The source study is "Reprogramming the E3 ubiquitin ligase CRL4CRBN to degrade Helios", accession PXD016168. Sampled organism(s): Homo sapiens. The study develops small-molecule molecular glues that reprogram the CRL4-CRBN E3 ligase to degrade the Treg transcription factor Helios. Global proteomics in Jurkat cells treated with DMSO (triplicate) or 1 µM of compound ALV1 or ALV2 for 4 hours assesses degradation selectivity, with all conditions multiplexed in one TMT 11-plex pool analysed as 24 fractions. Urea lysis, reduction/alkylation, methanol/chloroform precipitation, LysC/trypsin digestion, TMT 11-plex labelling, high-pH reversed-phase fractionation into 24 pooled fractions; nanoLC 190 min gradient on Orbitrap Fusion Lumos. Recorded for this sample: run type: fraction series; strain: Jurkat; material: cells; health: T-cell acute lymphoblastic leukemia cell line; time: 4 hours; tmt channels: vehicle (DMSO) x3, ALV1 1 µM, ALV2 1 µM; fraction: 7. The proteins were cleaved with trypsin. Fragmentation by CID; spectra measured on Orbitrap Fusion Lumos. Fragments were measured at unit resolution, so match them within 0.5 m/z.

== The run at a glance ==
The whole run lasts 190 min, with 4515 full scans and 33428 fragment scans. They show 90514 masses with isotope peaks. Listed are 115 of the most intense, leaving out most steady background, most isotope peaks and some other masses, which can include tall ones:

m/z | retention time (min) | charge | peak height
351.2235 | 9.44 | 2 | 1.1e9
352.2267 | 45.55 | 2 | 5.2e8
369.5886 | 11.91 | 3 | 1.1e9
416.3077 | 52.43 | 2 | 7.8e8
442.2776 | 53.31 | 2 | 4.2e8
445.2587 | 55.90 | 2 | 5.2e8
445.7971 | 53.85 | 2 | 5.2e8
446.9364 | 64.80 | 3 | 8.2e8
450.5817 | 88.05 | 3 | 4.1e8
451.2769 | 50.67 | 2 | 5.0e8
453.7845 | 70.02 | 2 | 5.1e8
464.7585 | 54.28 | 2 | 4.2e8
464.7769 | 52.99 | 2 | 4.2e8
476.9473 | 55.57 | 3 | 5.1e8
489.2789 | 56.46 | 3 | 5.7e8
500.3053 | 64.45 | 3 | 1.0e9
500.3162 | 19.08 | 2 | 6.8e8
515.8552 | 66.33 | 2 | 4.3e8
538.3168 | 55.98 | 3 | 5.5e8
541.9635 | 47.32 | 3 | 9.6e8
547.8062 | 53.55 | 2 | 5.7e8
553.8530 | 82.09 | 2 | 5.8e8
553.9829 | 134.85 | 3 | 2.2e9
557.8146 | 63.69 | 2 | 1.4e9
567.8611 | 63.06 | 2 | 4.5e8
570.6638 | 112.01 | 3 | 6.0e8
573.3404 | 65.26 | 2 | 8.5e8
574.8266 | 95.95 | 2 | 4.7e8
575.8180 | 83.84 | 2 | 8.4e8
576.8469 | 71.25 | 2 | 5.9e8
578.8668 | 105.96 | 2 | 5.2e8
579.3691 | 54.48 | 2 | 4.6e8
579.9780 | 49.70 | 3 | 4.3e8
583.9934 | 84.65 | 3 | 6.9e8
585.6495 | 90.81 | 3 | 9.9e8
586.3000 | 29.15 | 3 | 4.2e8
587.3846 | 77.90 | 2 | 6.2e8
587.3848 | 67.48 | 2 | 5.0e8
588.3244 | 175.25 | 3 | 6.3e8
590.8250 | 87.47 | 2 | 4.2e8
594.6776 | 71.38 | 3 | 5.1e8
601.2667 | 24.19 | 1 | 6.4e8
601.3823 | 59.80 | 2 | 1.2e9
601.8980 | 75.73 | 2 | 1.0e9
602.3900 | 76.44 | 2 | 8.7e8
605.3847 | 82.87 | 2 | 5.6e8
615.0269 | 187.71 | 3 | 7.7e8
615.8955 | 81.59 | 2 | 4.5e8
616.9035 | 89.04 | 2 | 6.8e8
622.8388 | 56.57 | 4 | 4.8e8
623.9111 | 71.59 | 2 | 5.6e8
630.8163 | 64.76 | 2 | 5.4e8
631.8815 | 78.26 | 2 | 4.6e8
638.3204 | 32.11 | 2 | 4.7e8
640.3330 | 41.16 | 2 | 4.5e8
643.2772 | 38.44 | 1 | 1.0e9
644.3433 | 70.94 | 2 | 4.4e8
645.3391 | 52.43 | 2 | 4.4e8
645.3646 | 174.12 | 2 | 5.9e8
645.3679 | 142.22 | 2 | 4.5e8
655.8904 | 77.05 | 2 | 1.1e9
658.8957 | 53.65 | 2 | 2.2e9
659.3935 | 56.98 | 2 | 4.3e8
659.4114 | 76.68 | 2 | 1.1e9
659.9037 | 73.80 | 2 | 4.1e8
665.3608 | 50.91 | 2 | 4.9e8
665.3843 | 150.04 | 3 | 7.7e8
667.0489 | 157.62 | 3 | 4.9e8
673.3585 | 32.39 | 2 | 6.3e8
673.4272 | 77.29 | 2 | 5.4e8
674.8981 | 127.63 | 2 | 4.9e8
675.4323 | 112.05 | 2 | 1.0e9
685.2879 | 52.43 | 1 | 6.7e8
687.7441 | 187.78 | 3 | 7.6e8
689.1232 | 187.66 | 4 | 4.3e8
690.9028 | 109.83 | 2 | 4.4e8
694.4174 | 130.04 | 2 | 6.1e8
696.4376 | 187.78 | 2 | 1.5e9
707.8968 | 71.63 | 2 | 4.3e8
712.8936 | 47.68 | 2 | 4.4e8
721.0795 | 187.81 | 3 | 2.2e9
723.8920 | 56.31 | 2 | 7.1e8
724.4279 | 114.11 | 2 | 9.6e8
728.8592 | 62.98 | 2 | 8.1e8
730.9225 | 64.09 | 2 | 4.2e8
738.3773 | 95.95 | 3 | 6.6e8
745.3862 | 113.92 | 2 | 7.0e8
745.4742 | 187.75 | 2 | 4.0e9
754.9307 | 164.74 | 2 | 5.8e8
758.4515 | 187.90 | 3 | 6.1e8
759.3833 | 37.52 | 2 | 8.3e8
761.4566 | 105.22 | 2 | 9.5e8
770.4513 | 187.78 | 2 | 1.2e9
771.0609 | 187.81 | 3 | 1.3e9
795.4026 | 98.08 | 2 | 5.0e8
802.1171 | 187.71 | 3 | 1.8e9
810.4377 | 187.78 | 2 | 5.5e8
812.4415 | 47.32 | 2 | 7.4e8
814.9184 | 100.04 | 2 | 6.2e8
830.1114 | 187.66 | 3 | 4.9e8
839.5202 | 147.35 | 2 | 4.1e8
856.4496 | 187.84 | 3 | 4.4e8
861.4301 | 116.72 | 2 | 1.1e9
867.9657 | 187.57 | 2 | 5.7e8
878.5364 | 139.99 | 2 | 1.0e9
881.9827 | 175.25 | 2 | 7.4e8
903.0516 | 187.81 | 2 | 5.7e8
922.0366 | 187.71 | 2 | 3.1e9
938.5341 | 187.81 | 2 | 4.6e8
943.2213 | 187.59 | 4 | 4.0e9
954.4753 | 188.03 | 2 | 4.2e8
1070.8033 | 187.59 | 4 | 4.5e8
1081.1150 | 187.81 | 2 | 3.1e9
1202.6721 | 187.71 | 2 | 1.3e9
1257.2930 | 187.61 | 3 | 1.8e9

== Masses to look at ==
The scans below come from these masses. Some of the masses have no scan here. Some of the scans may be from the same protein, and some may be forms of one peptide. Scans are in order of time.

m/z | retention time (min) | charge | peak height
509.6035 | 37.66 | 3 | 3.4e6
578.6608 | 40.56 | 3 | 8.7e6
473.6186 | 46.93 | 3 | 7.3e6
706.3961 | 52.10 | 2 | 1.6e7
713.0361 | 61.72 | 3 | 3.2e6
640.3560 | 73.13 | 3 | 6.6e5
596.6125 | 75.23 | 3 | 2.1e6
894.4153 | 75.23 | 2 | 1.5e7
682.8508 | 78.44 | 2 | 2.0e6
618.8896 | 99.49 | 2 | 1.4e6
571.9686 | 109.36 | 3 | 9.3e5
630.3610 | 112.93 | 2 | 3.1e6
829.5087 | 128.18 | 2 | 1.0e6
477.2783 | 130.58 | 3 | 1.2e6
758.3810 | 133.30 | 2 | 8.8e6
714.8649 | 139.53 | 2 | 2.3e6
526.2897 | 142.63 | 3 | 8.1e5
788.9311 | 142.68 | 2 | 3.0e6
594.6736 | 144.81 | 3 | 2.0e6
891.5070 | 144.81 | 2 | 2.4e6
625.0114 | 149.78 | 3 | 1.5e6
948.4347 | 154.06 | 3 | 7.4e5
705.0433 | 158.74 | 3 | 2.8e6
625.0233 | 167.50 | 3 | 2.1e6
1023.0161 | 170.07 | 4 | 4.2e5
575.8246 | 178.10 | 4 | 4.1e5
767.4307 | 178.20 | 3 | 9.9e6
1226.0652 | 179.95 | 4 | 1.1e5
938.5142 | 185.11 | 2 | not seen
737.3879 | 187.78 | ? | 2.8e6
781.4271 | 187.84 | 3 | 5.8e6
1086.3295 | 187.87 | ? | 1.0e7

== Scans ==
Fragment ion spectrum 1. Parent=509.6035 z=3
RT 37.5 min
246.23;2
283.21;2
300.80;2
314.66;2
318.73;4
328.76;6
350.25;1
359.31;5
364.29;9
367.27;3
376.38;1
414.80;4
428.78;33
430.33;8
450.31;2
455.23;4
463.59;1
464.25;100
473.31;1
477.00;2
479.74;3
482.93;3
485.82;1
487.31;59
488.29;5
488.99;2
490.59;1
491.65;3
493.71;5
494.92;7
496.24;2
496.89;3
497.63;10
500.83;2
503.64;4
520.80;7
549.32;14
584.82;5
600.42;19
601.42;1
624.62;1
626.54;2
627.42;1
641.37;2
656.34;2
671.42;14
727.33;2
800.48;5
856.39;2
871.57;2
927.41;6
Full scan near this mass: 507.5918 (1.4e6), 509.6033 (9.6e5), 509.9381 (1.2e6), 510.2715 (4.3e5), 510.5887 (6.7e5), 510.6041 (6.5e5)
Fragment assignments: 359.31 = y3 +IAR; 430.33 = y4 +A; 487.31 = y5 +G; 600.42 = y6 +L; 300.80 = y6^2; 671.42 = y7 +A; 800.48 = y8 +E; 871.57 = y9 +A; 367.27 = b1 +(tmt)-H; 656.34 = b3 +EC(cam); 328.76 = b3^2; 727.33 = b4 +A; 364.29 = b4^2; 856.39 = b5 +E; 428.78 = b5^2; 927.41 = b6 +A; 464.25 = b6^2; 520.80 = b7^2 +L; 549.32 = b8^2 +G; 584.82 = b9^2 +A; 455.23 = b6-H2O^2; 488.29 = y5 M+1; 601.42 = y6 M+1
Hits:
1) (tmt)-HEC(cam)AEALGAIAR (prob. 0.99)

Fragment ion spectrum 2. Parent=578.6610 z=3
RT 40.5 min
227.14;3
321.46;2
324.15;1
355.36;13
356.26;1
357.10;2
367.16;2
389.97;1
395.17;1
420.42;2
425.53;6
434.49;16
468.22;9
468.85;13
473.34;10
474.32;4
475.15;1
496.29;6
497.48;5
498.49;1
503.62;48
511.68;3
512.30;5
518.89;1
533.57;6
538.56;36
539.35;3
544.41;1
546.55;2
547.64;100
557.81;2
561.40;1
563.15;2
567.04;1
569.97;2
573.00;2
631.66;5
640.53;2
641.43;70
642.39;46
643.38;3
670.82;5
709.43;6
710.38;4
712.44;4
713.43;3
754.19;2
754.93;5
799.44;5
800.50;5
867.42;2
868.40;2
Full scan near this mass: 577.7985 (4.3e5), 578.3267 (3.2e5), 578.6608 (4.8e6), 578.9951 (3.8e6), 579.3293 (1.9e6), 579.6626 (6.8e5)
Fragment assignments: none made
Hits: no peptide assigned

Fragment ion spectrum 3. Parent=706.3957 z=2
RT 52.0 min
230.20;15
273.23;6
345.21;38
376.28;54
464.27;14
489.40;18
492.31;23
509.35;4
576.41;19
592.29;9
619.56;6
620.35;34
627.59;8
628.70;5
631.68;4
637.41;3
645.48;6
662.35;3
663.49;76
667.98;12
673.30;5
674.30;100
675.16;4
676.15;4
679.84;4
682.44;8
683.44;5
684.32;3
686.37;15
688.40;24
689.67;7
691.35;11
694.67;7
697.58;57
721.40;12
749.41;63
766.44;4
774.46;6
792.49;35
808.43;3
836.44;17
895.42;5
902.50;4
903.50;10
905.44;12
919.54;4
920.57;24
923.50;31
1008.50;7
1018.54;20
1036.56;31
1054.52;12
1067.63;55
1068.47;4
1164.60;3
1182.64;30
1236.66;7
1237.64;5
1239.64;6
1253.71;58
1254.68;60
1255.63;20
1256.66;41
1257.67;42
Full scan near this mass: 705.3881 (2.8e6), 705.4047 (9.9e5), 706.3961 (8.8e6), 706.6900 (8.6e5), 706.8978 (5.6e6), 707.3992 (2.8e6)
Fragment assignments: 376.28 = y1 +K(tmt); 489.40 = y2 +I; 576.41 = y3 +S; 663.49 = y4 +S; 792.49 = y5 +E; 920.57 = y6 +Q; 1067.63 = y7 +F; 345.21 = b1 +(tmt)-D; 492.31 = b2 +F; 620.35 = b3 +Q; 749.41 = b4 +E; 836.44 = b5 +S; 923.50 = b6 +S; 1036.56 = b7 +I; 645.48 = y4-H2O; 774.46 = y5-H2O; 902.50 = y6-H2O; 903.50 = y6-NH3; 905.44 = b6-H2O; 1018.54 = b7-H2O; 464.27 = a2; 592.29 = a3; 721.40 = a4; 808.43 = a5; 895.42 = a6; 1008.50 = a7; 697.58 = precursor-H2O^2; 1068.47 = y7 M+1
Hits:
1) (tmt)-DFQESSIK(tmt) (prob. 0.99)

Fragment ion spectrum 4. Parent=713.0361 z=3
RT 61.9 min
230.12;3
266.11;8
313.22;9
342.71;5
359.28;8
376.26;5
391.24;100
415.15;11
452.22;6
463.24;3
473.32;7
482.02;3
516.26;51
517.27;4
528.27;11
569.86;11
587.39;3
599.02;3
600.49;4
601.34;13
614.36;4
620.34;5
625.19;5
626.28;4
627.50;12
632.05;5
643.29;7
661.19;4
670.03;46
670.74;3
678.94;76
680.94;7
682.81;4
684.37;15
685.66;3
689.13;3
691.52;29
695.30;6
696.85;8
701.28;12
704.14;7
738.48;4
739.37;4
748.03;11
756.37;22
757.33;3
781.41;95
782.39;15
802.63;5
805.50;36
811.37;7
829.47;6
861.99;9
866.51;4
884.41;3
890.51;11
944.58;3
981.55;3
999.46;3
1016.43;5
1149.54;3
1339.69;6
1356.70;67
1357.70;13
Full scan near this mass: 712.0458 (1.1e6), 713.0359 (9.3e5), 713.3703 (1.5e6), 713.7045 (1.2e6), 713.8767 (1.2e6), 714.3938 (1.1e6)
Fragment assignments: 516.26 = y4; 587.39 = y5 +A; 684.37 = y6 +P; 342.71 = y6^2; 781.41 = y7 +P; 391.24 = y7^2; 569.86 = y8^2 +K(tmt); 627.50 = y9^2 +D; 691.52 = y10^2 +Q; 748.03 = y11^2 +I; 805.50 = y12^2 +D; 861.99 = y13^2 +L; 890.51 = y14^2 +G; 415.15 = b4; 528.27 = b5 +L; 643.29 = b6 +D; 756.37 = b7 +I; 884.41 = b8 +Q; 999.46 = b9 +D; 1356.70 = b10 +K(tmt); 678.94 = b10^2; 811.37 = b13^2 +PPA; 625.19 = b6-H2O; 866.51 = b8-H2O; 1339.69 = b10-NH3; 670.03 = y16^3 or b10-H2O^2; 517.27 = y4 M+1; 757.33 = b7 M+1; 782.39 = y7 M+1; 1357.70 = b10 M+1
Hits:
1) (ac)-SNNGLDIQDK(tmt)PPAPPM(ox)R (prob. 0.99)

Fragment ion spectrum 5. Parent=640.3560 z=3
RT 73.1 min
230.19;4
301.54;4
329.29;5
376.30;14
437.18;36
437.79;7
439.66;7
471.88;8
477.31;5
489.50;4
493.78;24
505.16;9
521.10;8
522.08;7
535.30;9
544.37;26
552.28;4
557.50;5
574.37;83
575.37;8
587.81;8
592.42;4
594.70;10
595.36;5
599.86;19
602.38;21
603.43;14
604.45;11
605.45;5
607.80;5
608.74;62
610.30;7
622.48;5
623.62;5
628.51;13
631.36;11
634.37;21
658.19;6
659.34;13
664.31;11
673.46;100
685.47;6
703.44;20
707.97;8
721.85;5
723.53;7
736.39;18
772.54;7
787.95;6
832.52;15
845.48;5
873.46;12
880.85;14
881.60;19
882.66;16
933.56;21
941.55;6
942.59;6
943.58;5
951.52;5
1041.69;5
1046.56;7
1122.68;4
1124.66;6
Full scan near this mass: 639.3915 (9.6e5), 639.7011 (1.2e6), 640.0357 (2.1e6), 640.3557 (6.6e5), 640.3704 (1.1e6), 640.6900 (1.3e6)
Fragment assignments: 376.30 = y1 +K(tmt); 477.31 = y2 +T; 574.37 = y3 +P; 703.44 = y4 +E; 832.52 = y5 +E; 933.56 = y6 +T; 1046.56 = y7 +L; 592.42 = y8^2 +H; 736.39 = b4; 873.46 = b5 +H; 437.18 = b5^2; 493.78 = b6^2 +L; 544.37 = b7^2 +T; 608.74 = b8^2 +E; 673.46 = b9^2 +E; 721.85 = b10^2 +P; 772.54 = b11^2 +T; 685.47 = y4-H2O; 535.30 = b7-H2O^2; 599.86 = b8-H2O^2; 664.31 = b9-H2O^2; 595.36 = a3; 845.48 = a5; 634.37 = precursor-H2O^3; 575.37 = y3 M+1
Hits:
1) (tmt)-YETIHLTEEPTK(tmt) (prob. 0.99)

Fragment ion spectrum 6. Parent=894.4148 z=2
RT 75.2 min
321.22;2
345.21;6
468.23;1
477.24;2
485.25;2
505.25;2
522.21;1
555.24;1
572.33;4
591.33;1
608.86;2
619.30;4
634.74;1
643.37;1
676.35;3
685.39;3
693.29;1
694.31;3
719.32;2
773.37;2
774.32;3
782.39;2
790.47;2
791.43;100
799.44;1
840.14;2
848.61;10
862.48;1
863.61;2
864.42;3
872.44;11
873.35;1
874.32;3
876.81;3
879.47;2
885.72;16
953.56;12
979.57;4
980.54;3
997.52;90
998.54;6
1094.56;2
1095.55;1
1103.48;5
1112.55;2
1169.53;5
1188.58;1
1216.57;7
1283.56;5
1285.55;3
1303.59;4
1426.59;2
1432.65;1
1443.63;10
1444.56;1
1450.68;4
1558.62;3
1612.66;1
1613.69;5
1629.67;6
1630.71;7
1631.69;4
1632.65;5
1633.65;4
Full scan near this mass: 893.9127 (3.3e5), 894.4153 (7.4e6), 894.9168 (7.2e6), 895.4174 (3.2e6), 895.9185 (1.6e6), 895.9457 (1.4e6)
Fragment assignments: 485.25 = y3 +FYR; 572.33 = y4 +S; 685.39 = y5 +L; 997.52 = y8 +TPN; 1169.53 = y10 +GD; 1283.56 = y11 +N; 1443.63 = y12 +C(cam); 345.21 = b1 +(tmt)-D; 505.25 = b2 +C(cam); 619.30 = b3 +N; 676.35 = b4 +G; 791.43 = b5 +D; 1103.48 = b8 +TPN; 1216.57 = b9 +L; 1303.59 = b10 +S; 1450.68 = b11 +F; 1613.69 = b12 +Y; 879.47 = y7-NH3; 979.57 = y8-H2O; 1094.56 = y9-H2O; 773.37 = b5-H2O; 774.32 = b5-NH3; 874.32 = b6-H2O; 1285.55 = b10-H2O; 1432.65 = b11-H2O; 477.24 = a2; 591.33 = a3; 864.42 = a6; 885.72 = precursor-H2O^2; 998.54 = y8 M+1; 1444.56 = y12 M+1
Hits:
1) (tmt)-DC(cam)NGDTPNLSFYR (prob. 0.99)

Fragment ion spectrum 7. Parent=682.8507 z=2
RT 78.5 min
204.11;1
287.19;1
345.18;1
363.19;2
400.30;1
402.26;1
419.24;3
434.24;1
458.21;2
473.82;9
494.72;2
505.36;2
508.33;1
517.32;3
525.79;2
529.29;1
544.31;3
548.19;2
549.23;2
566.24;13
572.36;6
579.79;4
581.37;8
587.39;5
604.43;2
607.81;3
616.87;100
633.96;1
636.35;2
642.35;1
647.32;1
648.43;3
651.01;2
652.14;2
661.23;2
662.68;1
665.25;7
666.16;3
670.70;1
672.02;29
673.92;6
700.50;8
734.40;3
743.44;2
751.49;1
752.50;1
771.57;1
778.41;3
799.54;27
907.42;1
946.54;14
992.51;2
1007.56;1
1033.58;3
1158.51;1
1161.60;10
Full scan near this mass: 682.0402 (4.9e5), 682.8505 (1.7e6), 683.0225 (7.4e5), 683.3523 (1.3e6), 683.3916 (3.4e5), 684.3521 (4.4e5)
Fragment assignments: 204.11 = y2 +AN; 419.24 = y4 +SQ; 566.24 = y5 +M(ox); 665.25 = y6 +V; 778.41 = y7 +L; 458.21 = b2 +(tmt)-DI; 587.39 = b3 +E; 700.50 = b4 +L; 799.54 = b5 +V; 946.54 = b6 +M(ox); 1033.58 = b7 +S; 1161.60 = b8 +Q; 549.23 = y5-NH3; 648.43 = y6-NH3; 673.92 = precursor-H2O^2; 666.16 = y6 M+1
Hits:
1) (tmt)-DIELVM(ox)SQAN (prob. 0.99)

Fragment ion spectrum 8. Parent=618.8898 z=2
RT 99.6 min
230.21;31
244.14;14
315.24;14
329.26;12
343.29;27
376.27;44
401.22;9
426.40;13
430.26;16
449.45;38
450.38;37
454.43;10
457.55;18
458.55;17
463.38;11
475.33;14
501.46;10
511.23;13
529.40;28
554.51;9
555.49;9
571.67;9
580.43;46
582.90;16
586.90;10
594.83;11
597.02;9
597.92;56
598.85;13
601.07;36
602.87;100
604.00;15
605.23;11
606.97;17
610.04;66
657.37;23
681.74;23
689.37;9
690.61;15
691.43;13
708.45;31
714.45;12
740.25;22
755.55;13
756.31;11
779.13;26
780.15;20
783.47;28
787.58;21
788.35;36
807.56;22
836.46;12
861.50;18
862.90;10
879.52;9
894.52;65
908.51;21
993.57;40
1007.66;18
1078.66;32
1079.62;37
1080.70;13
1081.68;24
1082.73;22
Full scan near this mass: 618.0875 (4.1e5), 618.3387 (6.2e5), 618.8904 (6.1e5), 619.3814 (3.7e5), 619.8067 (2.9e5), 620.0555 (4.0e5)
Fragment assignments: 376.27 = y1 +K(tmt); 580.43 = y3 +GF; 708.45 = y4 +Q; 807.56 = y5 +V; 894.52 = y6 +S; 343.29 = b1 +(tmt)-L; 430.26 = b2 +S; 529.40 = b3 +V; 657.37 = b4 +Q; 714.45 = b5 +G; 861.50 = b6 +F; 315.24 = a1; 501.46 = a3; 610.04 = precursor-H2O^2
Hits:
1) (tmt)-LSVQGFK(tmt) (prob. 0.99)

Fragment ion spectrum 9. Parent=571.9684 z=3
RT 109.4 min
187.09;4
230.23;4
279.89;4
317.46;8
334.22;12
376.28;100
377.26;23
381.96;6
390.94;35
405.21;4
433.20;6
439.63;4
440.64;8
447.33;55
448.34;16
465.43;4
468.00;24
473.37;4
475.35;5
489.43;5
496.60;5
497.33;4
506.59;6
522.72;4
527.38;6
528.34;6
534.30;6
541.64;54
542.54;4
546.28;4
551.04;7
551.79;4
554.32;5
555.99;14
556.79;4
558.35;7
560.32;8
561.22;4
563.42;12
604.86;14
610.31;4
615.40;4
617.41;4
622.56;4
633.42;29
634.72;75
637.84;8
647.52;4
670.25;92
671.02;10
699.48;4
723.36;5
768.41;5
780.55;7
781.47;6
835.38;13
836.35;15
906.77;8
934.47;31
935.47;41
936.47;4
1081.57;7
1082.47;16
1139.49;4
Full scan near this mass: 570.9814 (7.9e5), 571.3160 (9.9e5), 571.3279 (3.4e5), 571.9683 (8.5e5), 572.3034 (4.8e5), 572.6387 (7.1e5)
Fragment assignments: 376.28 = y1 +K(tmt); 447.33 = y2 +A; 633.42 = y4 +GE; 780.55 = y5 +F; 390.94 = y5^2; 440.64 = y6^2 +V; 835.38 = b8; 934.47 = b9 +V; 468.00 = b9^2; 1081.57 = b10 +F; 541.64 = b10^2; 634.72 = b12^2 +GE; 670.25 = b13^2 +A; 558.35 = y3-H2O; 615.40 = y4-H2O; 377.26 = y1 M+1; 448.34 = y2 M+1
Hits:
1) SPASDTYIVFGEAK(tmt) (prob. 0.85)
2) anything else (prob. 0.15)

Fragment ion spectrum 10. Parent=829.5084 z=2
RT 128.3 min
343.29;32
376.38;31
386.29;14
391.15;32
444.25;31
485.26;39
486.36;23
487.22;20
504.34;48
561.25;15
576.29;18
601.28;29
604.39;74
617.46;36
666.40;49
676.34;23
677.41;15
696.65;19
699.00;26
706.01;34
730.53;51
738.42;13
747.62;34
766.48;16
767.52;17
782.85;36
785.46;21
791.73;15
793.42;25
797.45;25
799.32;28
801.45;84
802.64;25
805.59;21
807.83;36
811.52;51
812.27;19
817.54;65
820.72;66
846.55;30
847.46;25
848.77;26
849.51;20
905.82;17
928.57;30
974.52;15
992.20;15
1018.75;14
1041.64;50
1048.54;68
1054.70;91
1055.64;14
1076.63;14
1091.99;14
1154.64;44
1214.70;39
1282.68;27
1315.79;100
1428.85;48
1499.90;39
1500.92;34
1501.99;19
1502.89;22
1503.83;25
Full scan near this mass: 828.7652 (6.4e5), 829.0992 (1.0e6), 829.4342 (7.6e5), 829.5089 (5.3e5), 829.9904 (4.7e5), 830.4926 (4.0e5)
Fragment assignments: 376.38 = y1 +K(tmt); 504.34 = y2 +Q; 617.46 = y3 +I; 730.53 = y4 +L; 1054.70 = y7 +PQV; 1214.70 = y8 +C(cam); 1315.79 = y9 +T; 343.29 = b1 +(tmt)-I; 444.25 = b2 +T; 604.39 = b3 +C(cam); 928.57 = b6 +PQV; 1041.64 = b7 +L; 1154.64 = b8 +I; 1282.68 = b9 +Q; 576.29 = a3; 820.72 = precursor-H2O^2; 1055.64 = y7 M+1
Hits:
1) (tmt)-ITC(cam)PQVLIQK(tmt) (prob. 0.99)

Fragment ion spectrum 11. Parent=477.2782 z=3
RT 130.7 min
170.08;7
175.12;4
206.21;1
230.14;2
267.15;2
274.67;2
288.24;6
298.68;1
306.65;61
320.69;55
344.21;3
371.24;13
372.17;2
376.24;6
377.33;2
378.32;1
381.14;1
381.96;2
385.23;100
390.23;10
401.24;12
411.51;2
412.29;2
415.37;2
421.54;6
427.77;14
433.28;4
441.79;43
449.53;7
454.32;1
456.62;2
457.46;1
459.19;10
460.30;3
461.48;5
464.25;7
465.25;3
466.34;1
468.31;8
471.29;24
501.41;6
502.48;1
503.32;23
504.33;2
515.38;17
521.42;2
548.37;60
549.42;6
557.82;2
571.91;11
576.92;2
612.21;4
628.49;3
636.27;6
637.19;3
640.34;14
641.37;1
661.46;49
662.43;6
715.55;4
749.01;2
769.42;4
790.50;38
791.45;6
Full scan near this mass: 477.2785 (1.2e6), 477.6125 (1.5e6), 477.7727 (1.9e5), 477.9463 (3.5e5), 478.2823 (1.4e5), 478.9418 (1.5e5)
Fragment assignments: 175.12 = y1 +R; 288.24 = y2 +L; 401.24 = y3 +L; 548.37 = y4 +F; 274.67 = y4^2; 661.46 = y5 +I; 790.50 = y6 +E; 464.25 = y7^2 +H; 390.23 = b1 +(tmt)-C(cam); 503.32 = b2 +L; 640.34 = b3 +H; 320.69 = b3^2; 769.42 = b4 +E; 385.23 = b4^2; 441.79 = b5^2 +I; 515.38 = b6^2 +F; 571.91 = b7^2 +L; 628.49 = b8^2 +L; 471.29 = precursor-H2O^3; 504.33 = b2 M+1; 549.42 = y4 M+1; 641.37 = b3 M+1; 662.43 = y5 M+1; 791.45 = y6 M+1
Hits:
1) (tmt)-C(cam)LHEIFLLR (prob. 0.99)

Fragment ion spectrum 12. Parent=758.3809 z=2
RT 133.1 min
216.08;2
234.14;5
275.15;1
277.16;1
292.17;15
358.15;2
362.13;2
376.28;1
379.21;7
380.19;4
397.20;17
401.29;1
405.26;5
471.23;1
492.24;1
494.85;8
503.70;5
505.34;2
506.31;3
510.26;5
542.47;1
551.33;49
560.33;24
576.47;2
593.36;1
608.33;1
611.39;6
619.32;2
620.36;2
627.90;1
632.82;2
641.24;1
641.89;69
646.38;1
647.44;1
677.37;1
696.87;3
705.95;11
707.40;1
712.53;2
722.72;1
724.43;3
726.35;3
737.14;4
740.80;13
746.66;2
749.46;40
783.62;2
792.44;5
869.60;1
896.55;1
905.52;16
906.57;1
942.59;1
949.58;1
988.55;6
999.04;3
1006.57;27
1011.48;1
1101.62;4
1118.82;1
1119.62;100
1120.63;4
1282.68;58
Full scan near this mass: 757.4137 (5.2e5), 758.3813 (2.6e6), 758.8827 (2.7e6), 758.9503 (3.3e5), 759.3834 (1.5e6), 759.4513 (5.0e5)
Fragment assignments: 234.14 = y2 +QS; 397.20 = y3 +Y; 510.26 = y4 +L; 611.39 = y5 +T; 724.43 = y6 +L; 505.34 = b2 +(tmt)-FQ; 792.44 = b5 +DGD; 905.52 = b6 +L; 1006.57 = b7 +T; 1119.62 = b8 +L; 1282.68 = b9 +Y; 216.08 = y2-H2O; 379.21 = y3-H2O; 988.55 = b7-H2O; 1101.62 = b8-H2O; 749.46 = precursor-H2O^2; 906.57 = b6 M+1; 1120.63 = b8 M+1
Hits:
1) (tmt)-FQDGDLTLYQS (prob. 0.99)

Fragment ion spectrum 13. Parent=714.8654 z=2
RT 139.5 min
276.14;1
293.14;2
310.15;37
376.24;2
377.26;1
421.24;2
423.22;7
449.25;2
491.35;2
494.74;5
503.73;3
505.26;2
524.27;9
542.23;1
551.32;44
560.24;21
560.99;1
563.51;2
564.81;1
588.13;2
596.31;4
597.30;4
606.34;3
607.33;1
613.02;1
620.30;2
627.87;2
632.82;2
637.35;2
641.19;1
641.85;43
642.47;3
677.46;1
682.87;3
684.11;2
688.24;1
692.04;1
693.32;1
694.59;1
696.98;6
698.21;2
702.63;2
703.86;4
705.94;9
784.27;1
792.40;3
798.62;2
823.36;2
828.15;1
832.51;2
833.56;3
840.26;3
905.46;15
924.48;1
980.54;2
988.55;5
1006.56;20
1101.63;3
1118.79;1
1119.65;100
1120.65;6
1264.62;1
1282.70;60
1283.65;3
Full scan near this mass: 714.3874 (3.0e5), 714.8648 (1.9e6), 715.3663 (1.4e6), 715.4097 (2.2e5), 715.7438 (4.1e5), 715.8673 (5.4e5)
Against scan 12, this peptide measures about 87.03 Da lighter. The peaks in common include scan 12's b6, b7, b8 and b9. Shifted by that mass: scan 12's y3 to 310.15 (y2 here), y4 to 423.22 (y3 here), y5 to 524.27 (y4 here), y6 to 637.35 (y5 here).
Fragment assignments: 310.15 = y2 +YQ; 423.22 = y3 +L; 524.27 = y4 +T; 637.35 = y5 +L; 905.46 = b6; 1006.56 = b7 +T; 1119.65 = b8 +L; 1282.70 = b9 +Y; 293.14 = y2-NH3; 988.55 = b7-H2O; 1101.63 = b8-H2O; 705.94 = precursor-H2O^2; 1120.65 = b8 M+1; 1283.65 = b9 M+1
Hits:
1) (tmt)-FQDGDLTLYQ (prob. 0.99)

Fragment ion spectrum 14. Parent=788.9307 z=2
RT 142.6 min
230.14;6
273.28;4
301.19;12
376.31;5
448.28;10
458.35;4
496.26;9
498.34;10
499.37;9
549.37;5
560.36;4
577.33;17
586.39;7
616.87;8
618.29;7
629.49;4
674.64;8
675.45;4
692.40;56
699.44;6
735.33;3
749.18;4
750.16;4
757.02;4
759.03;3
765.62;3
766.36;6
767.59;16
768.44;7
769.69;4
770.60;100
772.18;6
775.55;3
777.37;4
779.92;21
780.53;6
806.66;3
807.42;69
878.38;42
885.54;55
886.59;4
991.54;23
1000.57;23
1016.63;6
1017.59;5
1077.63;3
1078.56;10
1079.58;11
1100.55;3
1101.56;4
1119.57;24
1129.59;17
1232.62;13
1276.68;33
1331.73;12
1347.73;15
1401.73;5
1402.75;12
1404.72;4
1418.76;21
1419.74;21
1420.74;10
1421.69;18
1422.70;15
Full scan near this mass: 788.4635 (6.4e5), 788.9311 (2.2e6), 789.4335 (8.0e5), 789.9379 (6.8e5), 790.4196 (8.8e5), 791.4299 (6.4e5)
Fragment assignments: 458.35 = y4; 586.39 = y5 +Q; 699.44 = y6 +I; 770.60 = y7 +A; 885.54 = y8 +D; 1000.57 = y9 +D; 1129.59 = y10 +E; 1276.68 = y11 +F; 301.19 = b1 +(tmt)-A; 448.28 = b2 +F; 577.33 = b3 +E; 692.40 = b4 +D; 807.42 = b5 +D; 878.38 = b6 +A; 991.54 = b7 +I; 1119.57 = b8 +Q; 1232.62 = b9 +L; 1331.73 = b10 +V; 1402.75 = b11 +A; 1101.56 = b8-H2O; 273.28 = a1; 549.37 = a3; 779.92 = precursor-H2O^2; 886.59 = y8 M+1
Hits:
1) (tmt)-AFEDDAIQLVAR (prob. 0.99)

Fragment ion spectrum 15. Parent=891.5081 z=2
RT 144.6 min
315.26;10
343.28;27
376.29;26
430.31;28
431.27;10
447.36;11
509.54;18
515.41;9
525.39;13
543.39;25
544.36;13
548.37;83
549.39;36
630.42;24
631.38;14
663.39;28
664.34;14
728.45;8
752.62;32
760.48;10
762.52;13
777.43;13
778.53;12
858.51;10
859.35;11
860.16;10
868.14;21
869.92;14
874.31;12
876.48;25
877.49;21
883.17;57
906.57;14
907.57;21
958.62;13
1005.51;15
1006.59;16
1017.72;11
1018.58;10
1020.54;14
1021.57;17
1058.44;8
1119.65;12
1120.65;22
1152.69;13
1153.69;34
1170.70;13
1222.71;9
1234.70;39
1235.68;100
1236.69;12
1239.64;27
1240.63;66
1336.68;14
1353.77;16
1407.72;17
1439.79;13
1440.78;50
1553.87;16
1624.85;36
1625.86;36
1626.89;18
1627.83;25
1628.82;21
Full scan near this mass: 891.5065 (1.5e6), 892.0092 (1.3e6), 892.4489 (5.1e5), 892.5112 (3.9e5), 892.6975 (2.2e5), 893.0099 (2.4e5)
Fragment assignments: 376.29 = y1 +K(tmt); 447.36 = y2 +A; 548.37 = y3 +T; 663.39 = y4 +D; 762.52 = y5 +V; 876.48 = y6 +N; 1005.51 = y7 +E; 1152.69 = y8 +F; 1239.64 = y9 +S; 1439.79 = y11 +SI; 343.28 = b1 +(tmt)-L; 430.31 = b2 +S; 543.39 = b3 +I; 630.42 = b4 +S; 777.43 = b5 +F; 906.57 = b6 +E; 1020.54 = b7 +N; 1119.65 = b8 +V; 1234.70 = b9 +D; 858.51 = y6-H2O; 525.39 = b3-H2O; 315.26 = a1; 515.41 = a3; 431.27 = b2 M+1; 549.39 = y3 M+1; 664.34 = y4 M+1
Hits:
1) (tmt)-LSISFENVDTAK(tmt) (prob. 0.99)

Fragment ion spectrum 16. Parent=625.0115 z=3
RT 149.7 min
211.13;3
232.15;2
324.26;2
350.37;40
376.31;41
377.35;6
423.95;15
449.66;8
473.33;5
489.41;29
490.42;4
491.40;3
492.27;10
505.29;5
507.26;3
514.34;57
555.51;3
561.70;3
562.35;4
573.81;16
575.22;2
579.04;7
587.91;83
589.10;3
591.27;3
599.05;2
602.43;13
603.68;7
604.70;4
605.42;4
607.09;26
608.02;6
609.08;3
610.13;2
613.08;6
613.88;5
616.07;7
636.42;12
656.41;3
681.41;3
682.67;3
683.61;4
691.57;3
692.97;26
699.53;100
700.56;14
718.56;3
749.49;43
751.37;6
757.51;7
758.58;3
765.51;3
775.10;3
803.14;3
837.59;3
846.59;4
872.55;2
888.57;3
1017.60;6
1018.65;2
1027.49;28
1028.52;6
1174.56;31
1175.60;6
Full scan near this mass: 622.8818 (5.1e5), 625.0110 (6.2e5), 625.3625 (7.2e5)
Fragment assignments: 376.31 = y1 +K(tmt); 489.41 = y2 +L; 602.43 = y3 +L; 699.53 = y4 +P; 350.37 = y4^2; 846.59 = y5 +F; 423.95 = y5^2; 751.37 = b4; 1027.49 = b6 +M(ox)E; 514.34 = b6^2; 1174.56 = b7 +F; 587.91 = b7^2; 636.42 = b8^2 +P; 692.97 = b9^2 +L; 749.49 = b10^2 +L; 605.42 = b3-H2O; 505.29 = b6-H2O^2; 377.35 = y1 M+1; 490.42 = y2 M+1; 700.56 = y4 M+1; 1028.52 = b6 M+1; 1175.60 = b7 M+1
Hits:
1) (tmt)-TYEQM(ox)EFPLLK(tmt) (prob. 0.99)

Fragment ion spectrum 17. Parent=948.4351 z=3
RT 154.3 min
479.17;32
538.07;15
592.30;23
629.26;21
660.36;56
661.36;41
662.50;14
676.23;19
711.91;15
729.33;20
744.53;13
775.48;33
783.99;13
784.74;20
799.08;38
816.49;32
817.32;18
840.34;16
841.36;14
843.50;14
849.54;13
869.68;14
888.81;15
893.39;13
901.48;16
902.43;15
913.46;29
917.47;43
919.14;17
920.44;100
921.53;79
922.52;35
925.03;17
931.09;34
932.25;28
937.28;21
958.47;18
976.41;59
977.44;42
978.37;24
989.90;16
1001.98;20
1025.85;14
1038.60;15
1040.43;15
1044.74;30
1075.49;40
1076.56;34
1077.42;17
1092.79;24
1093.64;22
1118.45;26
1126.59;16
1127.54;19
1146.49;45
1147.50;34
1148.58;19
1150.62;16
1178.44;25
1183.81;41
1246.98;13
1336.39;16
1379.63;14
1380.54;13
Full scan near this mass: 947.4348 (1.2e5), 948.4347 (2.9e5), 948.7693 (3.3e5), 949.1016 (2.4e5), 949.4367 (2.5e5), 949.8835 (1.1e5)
Fragment assignments: 479.17 = y4; 592.30 = y5 +L; 729.33 = y6 +H; 816.49 = y7 +S; 976.41 = y8 +C(cam); 1075.49 = y9 +V; 1146.49 = y10 +A; 1092.79 = y19^2; 660.36 = b4; 920.44 = b6 +PY; 783.99 = b12^2; 849.54 = b13^2 +M; 1126.59 = b18^2; 840.34 = b13-H2O^2; 817.32 = y7 M+1; 977.44 = y8 M+1; 1076.56 = y9 M+1; 1147.50 = y10 M+1
Hits:
1) (tmt)-MEGLPYPTMSETMAVC(cam)SHLGSC(cam)R (prob. 0.99)

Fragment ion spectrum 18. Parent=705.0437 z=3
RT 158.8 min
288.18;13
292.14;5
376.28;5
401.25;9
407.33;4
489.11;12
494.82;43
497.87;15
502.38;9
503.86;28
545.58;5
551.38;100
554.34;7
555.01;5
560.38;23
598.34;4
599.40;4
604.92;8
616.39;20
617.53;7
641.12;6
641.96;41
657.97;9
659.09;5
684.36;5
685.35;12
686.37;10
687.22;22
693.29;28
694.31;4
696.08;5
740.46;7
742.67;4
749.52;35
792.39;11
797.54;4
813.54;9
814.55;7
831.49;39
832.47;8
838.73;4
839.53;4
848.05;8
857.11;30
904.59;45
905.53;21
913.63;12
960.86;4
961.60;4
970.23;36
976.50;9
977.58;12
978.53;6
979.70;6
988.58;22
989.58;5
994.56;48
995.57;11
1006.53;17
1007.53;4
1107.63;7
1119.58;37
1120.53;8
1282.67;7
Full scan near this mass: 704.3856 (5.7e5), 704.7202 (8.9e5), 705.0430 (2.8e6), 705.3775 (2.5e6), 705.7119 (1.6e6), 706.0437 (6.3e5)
Compared with scan 12, this peptide measures about 597.36 Da heavier. Recurring here: that scan's b5, b7, b8 and b9. Shifted by that mass: scan 12's y2 to 831.49 (y7 here), y3 to 994.56 (y8 here), y4 to 1107.63 (y9 here).
Fragment assignments: 288.18 = y2 +LR; 401.25 = y3 +I; 502.38 = y4 +T; 616.39 = y5 +N; 831.49 = y7 +QS; 994.56 = y8 +Y; 497.87 = y8^2; 1107.63 = y9 +L; 554.34 = y9^2; 604.92 = y10^2 +T; 792.39 = b5; 1006.53 = b7 +LT; 503.86 = b7^2; 1119.58 = b8 +L; 560.38 = b8^2; 1282.67 = b9 +Y; 641.96 = b9^2; 749.52 = b11^2 +QS; 857.11 = b13^2 +NT; 913.63 = b14^2 +I; 970.23 = b15^2 +L; 598.34 = y5-H2O; 685.35 = y6-H2O; 813.54 = y7-H2O; 976.50 = y8-H2O; 988.58 = b7-H2O; 551.38 = b8-H2O^2; 740.46 = b11-H2O^2; 797.54 = b12-H2O^2; 848.05 = b13-H2O^2; 904.59 = b14-H2O^2; 617.53 = y5 M+1; 832.47 = y7 M+1; 995.57 = y8 M+1; 1007.53 = b7 M+1; 1120.53 = b8 M+1
Hits:
1) (tmt)-FQDGDLTLYQSNTILR (prob. 0.99)

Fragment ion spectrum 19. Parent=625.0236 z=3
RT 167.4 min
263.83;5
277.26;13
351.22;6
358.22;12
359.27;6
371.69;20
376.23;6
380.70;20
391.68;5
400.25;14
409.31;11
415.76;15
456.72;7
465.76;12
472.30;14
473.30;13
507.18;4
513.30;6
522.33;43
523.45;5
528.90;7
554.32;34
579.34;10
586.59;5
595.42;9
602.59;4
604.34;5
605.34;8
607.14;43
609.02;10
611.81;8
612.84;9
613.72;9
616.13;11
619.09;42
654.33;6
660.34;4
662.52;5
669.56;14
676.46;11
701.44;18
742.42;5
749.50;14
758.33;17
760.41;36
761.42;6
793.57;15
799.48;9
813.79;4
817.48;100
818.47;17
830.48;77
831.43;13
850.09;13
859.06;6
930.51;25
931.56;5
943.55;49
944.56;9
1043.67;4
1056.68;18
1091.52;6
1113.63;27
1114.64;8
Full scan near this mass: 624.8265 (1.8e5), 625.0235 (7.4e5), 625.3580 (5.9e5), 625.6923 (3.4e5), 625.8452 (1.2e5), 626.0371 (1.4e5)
Fragment assignments: 522.33 = y4; 760.41 = y6 +HT; 380.70 = y6^2; 817.48 = y7 +G; 409.31 = y7^2; 930.51 = y8 +L; 465.76 = y8^2; 1043.67 = y9 +L; 660.34 = y11^2 +FE; 358.22 = b1 +(tmt)-Q; 554.32 = b3 +PV; 701.44 = b4 +F; 830.48 = b5 +E; 415.76 = b5^2; 943.55 = b6 +L; 472.30 = b6^2; 1056.68 = b7 +L; 528.90 = b7^2; 1113.63 = b8 +G; 676.46 = b10^2 +HT; 793.57 = b12^2 +YA; 850.09 = b13^2 +I; 605.34 = y5-H2O; 742.42 = y6-H2O; 799.48 = y7-H2O; 400.25 = y7-H2O^2; 456.72 = y8-H2O^2; 513.30 = y9-H2O^2; 758.33 = y13^2 or b11^2; 619.09 = precursor-H2O^3; 523.45 = y4 M+1; 761.42 = y6 M+1; 818.47 = y7 M+1; 831.43 = b5 M+1; 931.56 = y8 M+1; 944.56 = b6 M+1; 1114.64 = b8 M+1
Hits:
1) (tmt)-QPVFELLGHTYAIR (prob. 0.99)

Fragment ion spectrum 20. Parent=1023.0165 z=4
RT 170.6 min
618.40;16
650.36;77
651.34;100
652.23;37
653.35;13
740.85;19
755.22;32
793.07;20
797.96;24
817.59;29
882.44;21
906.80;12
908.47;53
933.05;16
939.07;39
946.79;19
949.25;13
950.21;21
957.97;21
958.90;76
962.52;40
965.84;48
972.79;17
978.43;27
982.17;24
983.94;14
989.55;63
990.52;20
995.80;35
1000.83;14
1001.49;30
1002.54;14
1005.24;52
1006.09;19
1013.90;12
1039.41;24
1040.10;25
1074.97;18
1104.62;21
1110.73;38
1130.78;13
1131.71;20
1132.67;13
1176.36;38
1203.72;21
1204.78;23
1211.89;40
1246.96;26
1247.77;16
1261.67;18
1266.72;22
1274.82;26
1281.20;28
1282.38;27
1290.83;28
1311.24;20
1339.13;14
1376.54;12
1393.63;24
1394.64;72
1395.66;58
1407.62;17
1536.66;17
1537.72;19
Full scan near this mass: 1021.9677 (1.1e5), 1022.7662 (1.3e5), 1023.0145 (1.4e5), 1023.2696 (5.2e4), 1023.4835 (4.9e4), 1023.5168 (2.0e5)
Fragment assignments: none made
Hits: no confident match

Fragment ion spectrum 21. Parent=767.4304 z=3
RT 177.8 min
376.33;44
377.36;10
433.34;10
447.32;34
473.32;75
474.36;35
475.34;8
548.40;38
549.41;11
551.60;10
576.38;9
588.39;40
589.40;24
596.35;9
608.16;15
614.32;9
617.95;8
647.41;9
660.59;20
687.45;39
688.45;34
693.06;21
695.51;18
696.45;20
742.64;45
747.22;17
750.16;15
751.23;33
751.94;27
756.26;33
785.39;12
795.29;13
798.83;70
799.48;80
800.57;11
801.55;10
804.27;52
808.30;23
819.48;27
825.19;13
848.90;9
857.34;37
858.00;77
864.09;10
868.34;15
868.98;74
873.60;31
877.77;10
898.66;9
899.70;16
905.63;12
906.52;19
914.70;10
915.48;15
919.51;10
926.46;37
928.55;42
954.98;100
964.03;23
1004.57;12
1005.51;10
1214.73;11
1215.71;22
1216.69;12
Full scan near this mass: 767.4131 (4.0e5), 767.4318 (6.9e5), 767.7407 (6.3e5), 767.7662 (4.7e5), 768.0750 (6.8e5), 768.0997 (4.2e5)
Fragment assignments: 376.33 = y1 +K(tmt); 473.32 = y2 +P; 588.39 = y3 +D; 800.57 = y5 +LV; 915.48 = b6; 551.60 = b8^2 +DA; 1214.73 = b9 +I; 608.16 = b9^2; 751.23 = b12^2 +GQT; 857.34 = b14^2 +LV; 914.70 = b15^2 +D; 905.63 = b15-H2O^2; 687.45 = y4 or b4; 377.36 = y1 M+1
Hits:
1) (tmt)-VTEQEVDAIGQTLVDPK(tmt) (prob. 0.99)

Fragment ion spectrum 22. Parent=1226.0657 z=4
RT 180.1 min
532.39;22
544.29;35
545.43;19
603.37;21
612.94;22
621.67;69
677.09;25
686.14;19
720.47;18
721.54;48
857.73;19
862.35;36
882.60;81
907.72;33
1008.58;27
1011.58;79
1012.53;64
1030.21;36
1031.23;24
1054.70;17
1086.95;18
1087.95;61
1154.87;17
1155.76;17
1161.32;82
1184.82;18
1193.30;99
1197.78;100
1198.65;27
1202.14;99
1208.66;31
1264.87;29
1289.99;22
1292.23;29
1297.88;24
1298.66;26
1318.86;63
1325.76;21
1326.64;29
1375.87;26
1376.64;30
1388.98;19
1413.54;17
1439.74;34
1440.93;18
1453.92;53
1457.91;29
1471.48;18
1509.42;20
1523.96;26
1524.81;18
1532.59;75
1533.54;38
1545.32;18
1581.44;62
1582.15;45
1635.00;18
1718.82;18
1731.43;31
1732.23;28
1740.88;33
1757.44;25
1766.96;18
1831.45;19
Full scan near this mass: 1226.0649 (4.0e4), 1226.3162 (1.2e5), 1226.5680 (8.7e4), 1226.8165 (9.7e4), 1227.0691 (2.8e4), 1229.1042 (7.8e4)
Fragment assignments: 532.39 = y3 +GVK(tmt); 603.37 = y4 +A; 686.14 = y11^2; 721.54 = y12^2 +A; 907.72 = y16^2; 1030.21 = y18^2 +NM; 1161.32 = y20^2 +FD; 1289.99 = y22^2 +EQ; 1375.87 = y24^2 +DG; 1581.44 = y27^2 +DS(ph)E; 1054.70 = y27^3; 1154.87 = y30^3 +STI; 1297.88 = y33^3 +WQN; 544.29 = b3 +(tmt)-LSN; 882.60 = b6 +PQI; 1011.58 = b7 +E; 1197.78 = b8 +W; 1325.76 = b9 +Q; 1439.74 = b10 +N; 720.47 = b10^2; 1740.88 = b13 +STI; 1757.44 = b29-H2O^2; 1012.53 = b7 M+1; 1198.65 = b8 M+1; 1440.93 = b10 M+1
Hits:
1) (tmt)-LSNPQIEWQNSTIDS(ph)EDGEQFDNMTDGVAEPM(ox)HGSLAGVK(tmt) (prob. 0.40)
2) (tmt)-LSNPQIEWQNS(ph)TIDSEDGEQFDNMTDGVAEPM(ox)HGSLAGVK(tmt) (prob. 0.20)
3) (tmt)-LSNPQIEWQNST(ph)IDSEDGEQFDNMTDGVAEPM(ox)HGSLAGVK(tmt) (prob. 0.15)
4) anything else (prob. 0.25)

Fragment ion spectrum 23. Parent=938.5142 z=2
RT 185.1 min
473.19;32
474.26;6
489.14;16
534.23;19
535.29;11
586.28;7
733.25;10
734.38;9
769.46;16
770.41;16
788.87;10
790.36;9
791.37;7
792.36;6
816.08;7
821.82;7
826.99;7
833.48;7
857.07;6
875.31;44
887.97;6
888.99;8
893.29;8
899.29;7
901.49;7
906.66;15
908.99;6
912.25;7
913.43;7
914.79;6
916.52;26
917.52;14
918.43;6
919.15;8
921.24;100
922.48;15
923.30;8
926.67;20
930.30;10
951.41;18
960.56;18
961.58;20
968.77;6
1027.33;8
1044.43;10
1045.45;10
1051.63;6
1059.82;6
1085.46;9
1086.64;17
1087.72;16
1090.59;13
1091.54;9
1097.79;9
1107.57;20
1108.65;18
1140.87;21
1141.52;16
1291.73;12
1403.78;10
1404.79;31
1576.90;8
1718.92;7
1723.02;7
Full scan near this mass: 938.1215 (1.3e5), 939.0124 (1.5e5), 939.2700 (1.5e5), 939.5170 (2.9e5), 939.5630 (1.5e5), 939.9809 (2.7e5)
Fragment assignments: 769.46 = y7; 916.52 = y8 +F; 1044.43 = y9 +Q; 1403.78 = y12 +LFV; 473.19 = b3 +(tmt)-AGD; 586.28 = b4 +L; 960.56 = b7 +FVQ; 1107.57 = b8 +F; 1090.59 = b8-NH3; 474.26 = b3 M+1; 917.52 = y8 M+1; 1091.54 = b8-NH3 M+1; 1108.65 = b8 M+1
Hits:
1) (tmt)-AGDLFVQFPPSELAR (prob. 0.99)

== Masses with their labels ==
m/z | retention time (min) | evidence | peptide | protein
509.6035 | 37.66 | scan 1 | (tmt)-HEC(cam)AEALGAIAR | DOHH
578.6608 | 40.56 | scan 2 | unknown | -
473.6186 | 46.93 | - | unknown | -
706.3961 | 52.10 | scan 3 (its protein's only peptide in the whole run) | (tmt)-DFQESSIK(tmt) | UIMC1 (rests on one peptide)
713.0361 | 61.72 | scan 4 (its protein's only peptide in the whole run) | (ac)-SNNGLDIQDK(tmt)PPAPPM(ox)R | PAK1 (rests on one peptide)
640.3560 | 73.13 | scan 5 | (tmt)-YETIHLTEEPTK(tmt) | ADNP
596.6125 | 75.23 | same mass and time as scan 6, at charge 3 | (tmt)-DC(cam)NGDTPNLSFYR | OGFR
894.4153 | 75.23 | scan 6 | (tmt)-DC(cam)NGDTPNLSFYR | OGFR
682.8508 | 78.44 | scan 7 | (tmt)-DIELVM(ox)SQAN | NACA
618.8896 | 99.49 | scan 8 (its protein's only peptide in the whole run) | (tmt)-LSVQGFK(tmt) | IP6K2 (rests on one peptide)
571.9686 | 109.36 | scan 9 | SPASDTYIVFGEAK(tmt) | NACA
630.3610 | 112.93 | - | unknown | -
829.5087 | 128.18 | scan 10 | (tmt)-ITC(cam)PQVLIQK(tmt) | UBR1
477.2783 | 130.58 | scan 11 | (tmt)-C(cam)LHEIFLLR | AGPS
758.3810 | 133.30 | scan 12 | (tmt)-FQDGDLTLYQS | GSTP1
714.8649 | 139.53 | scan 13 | (tmt)-FQDGDLTLYQ | GSTP1
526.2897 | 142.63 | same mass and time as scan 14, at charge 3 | (tmt)-AFEDDAIQLVAR | ORC1
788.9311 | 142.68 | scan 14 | (tmt)-AFEDDAIQLVAR | ORC1
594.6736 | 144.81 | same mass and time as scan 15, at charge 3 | (tmt)-LSISFENVDTAK(tmt) | TUBGCP5
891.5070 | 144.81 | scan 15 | (tmt)-LSISFENVDTAK(tmt) | TUBGCP5
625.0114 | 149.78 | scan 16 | (tmt)-TYEQM(ox)EFPLLK(tmt) | ADNP
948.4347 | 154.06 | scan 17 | (tmt)-MEGLPYPTMSETMAVC(cam)SHLGSC(cam)R | ORC1
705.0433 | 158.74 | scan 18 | (tmt)-FQDGDLTLYQSNTILR | GSTP1
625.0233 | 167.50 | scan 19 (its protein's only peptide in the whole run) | (tmt)-QPVFELLGHTYAIR | PEX7 (rests on one peptide)
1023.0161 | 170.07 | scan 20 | unknown | -
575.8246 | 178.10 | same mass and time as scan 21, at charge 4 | (tmt)-VTEQEVDAIGQTLVDPK(tmt) | DOHH
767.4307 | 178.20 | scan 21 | (tmt)-VTEQEVDAIGQTLVDPK(tmt) | DOHH
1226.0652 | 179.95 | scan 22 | (tmt)-LSNPQIEWQNSTIDS(ph)EDGEQFDNMTDGVAEPM(ox)HGSLAGVK(tmt) (only a guess) | ADNP, if the peptide is right
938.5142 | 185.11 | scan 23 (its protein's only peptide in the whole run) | (tmt)-AGDLFVQFPPSELAR | TBC1D20 (rests on one peptide)
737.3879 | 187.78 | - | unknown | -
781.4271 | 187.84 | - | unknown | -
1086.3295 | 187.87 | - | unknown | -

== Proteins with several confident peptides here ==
- Scans 1 and 21: 2 peptides of Deoxyhypusine hydroxylase (DOHH, Q9BU89). These scans cover residues 2-18 and 240-251 of its 302 residues.
- Scans 5 and 16: 2 peptides of Activity-dependent neuroprotector homeobox protein (ADNP, Q9H2P0). These scans cover residues 718-728 and 936-947 of its 1102 residues. Scan 22 may belong here too.
- Scans 7 and 9: 2 peptides of Nascent polypeptide-associated complex subunit alpha (NACA, Q13765). These scans cover residues 114-127 and 180-189 of its 215 residues.
- Scans 12, 13 and 18: 3 peptides of Glutathione S-transferase P (GSTP1, P09211). These scans cover residues 56-71 of its 210 residues.
- Scans 14 and 17: 2 peptides of Origin recognition complex subunit 1 (ORC1, Q13415). These scans cover residues 699-710 and 808-830 of its 861 residues.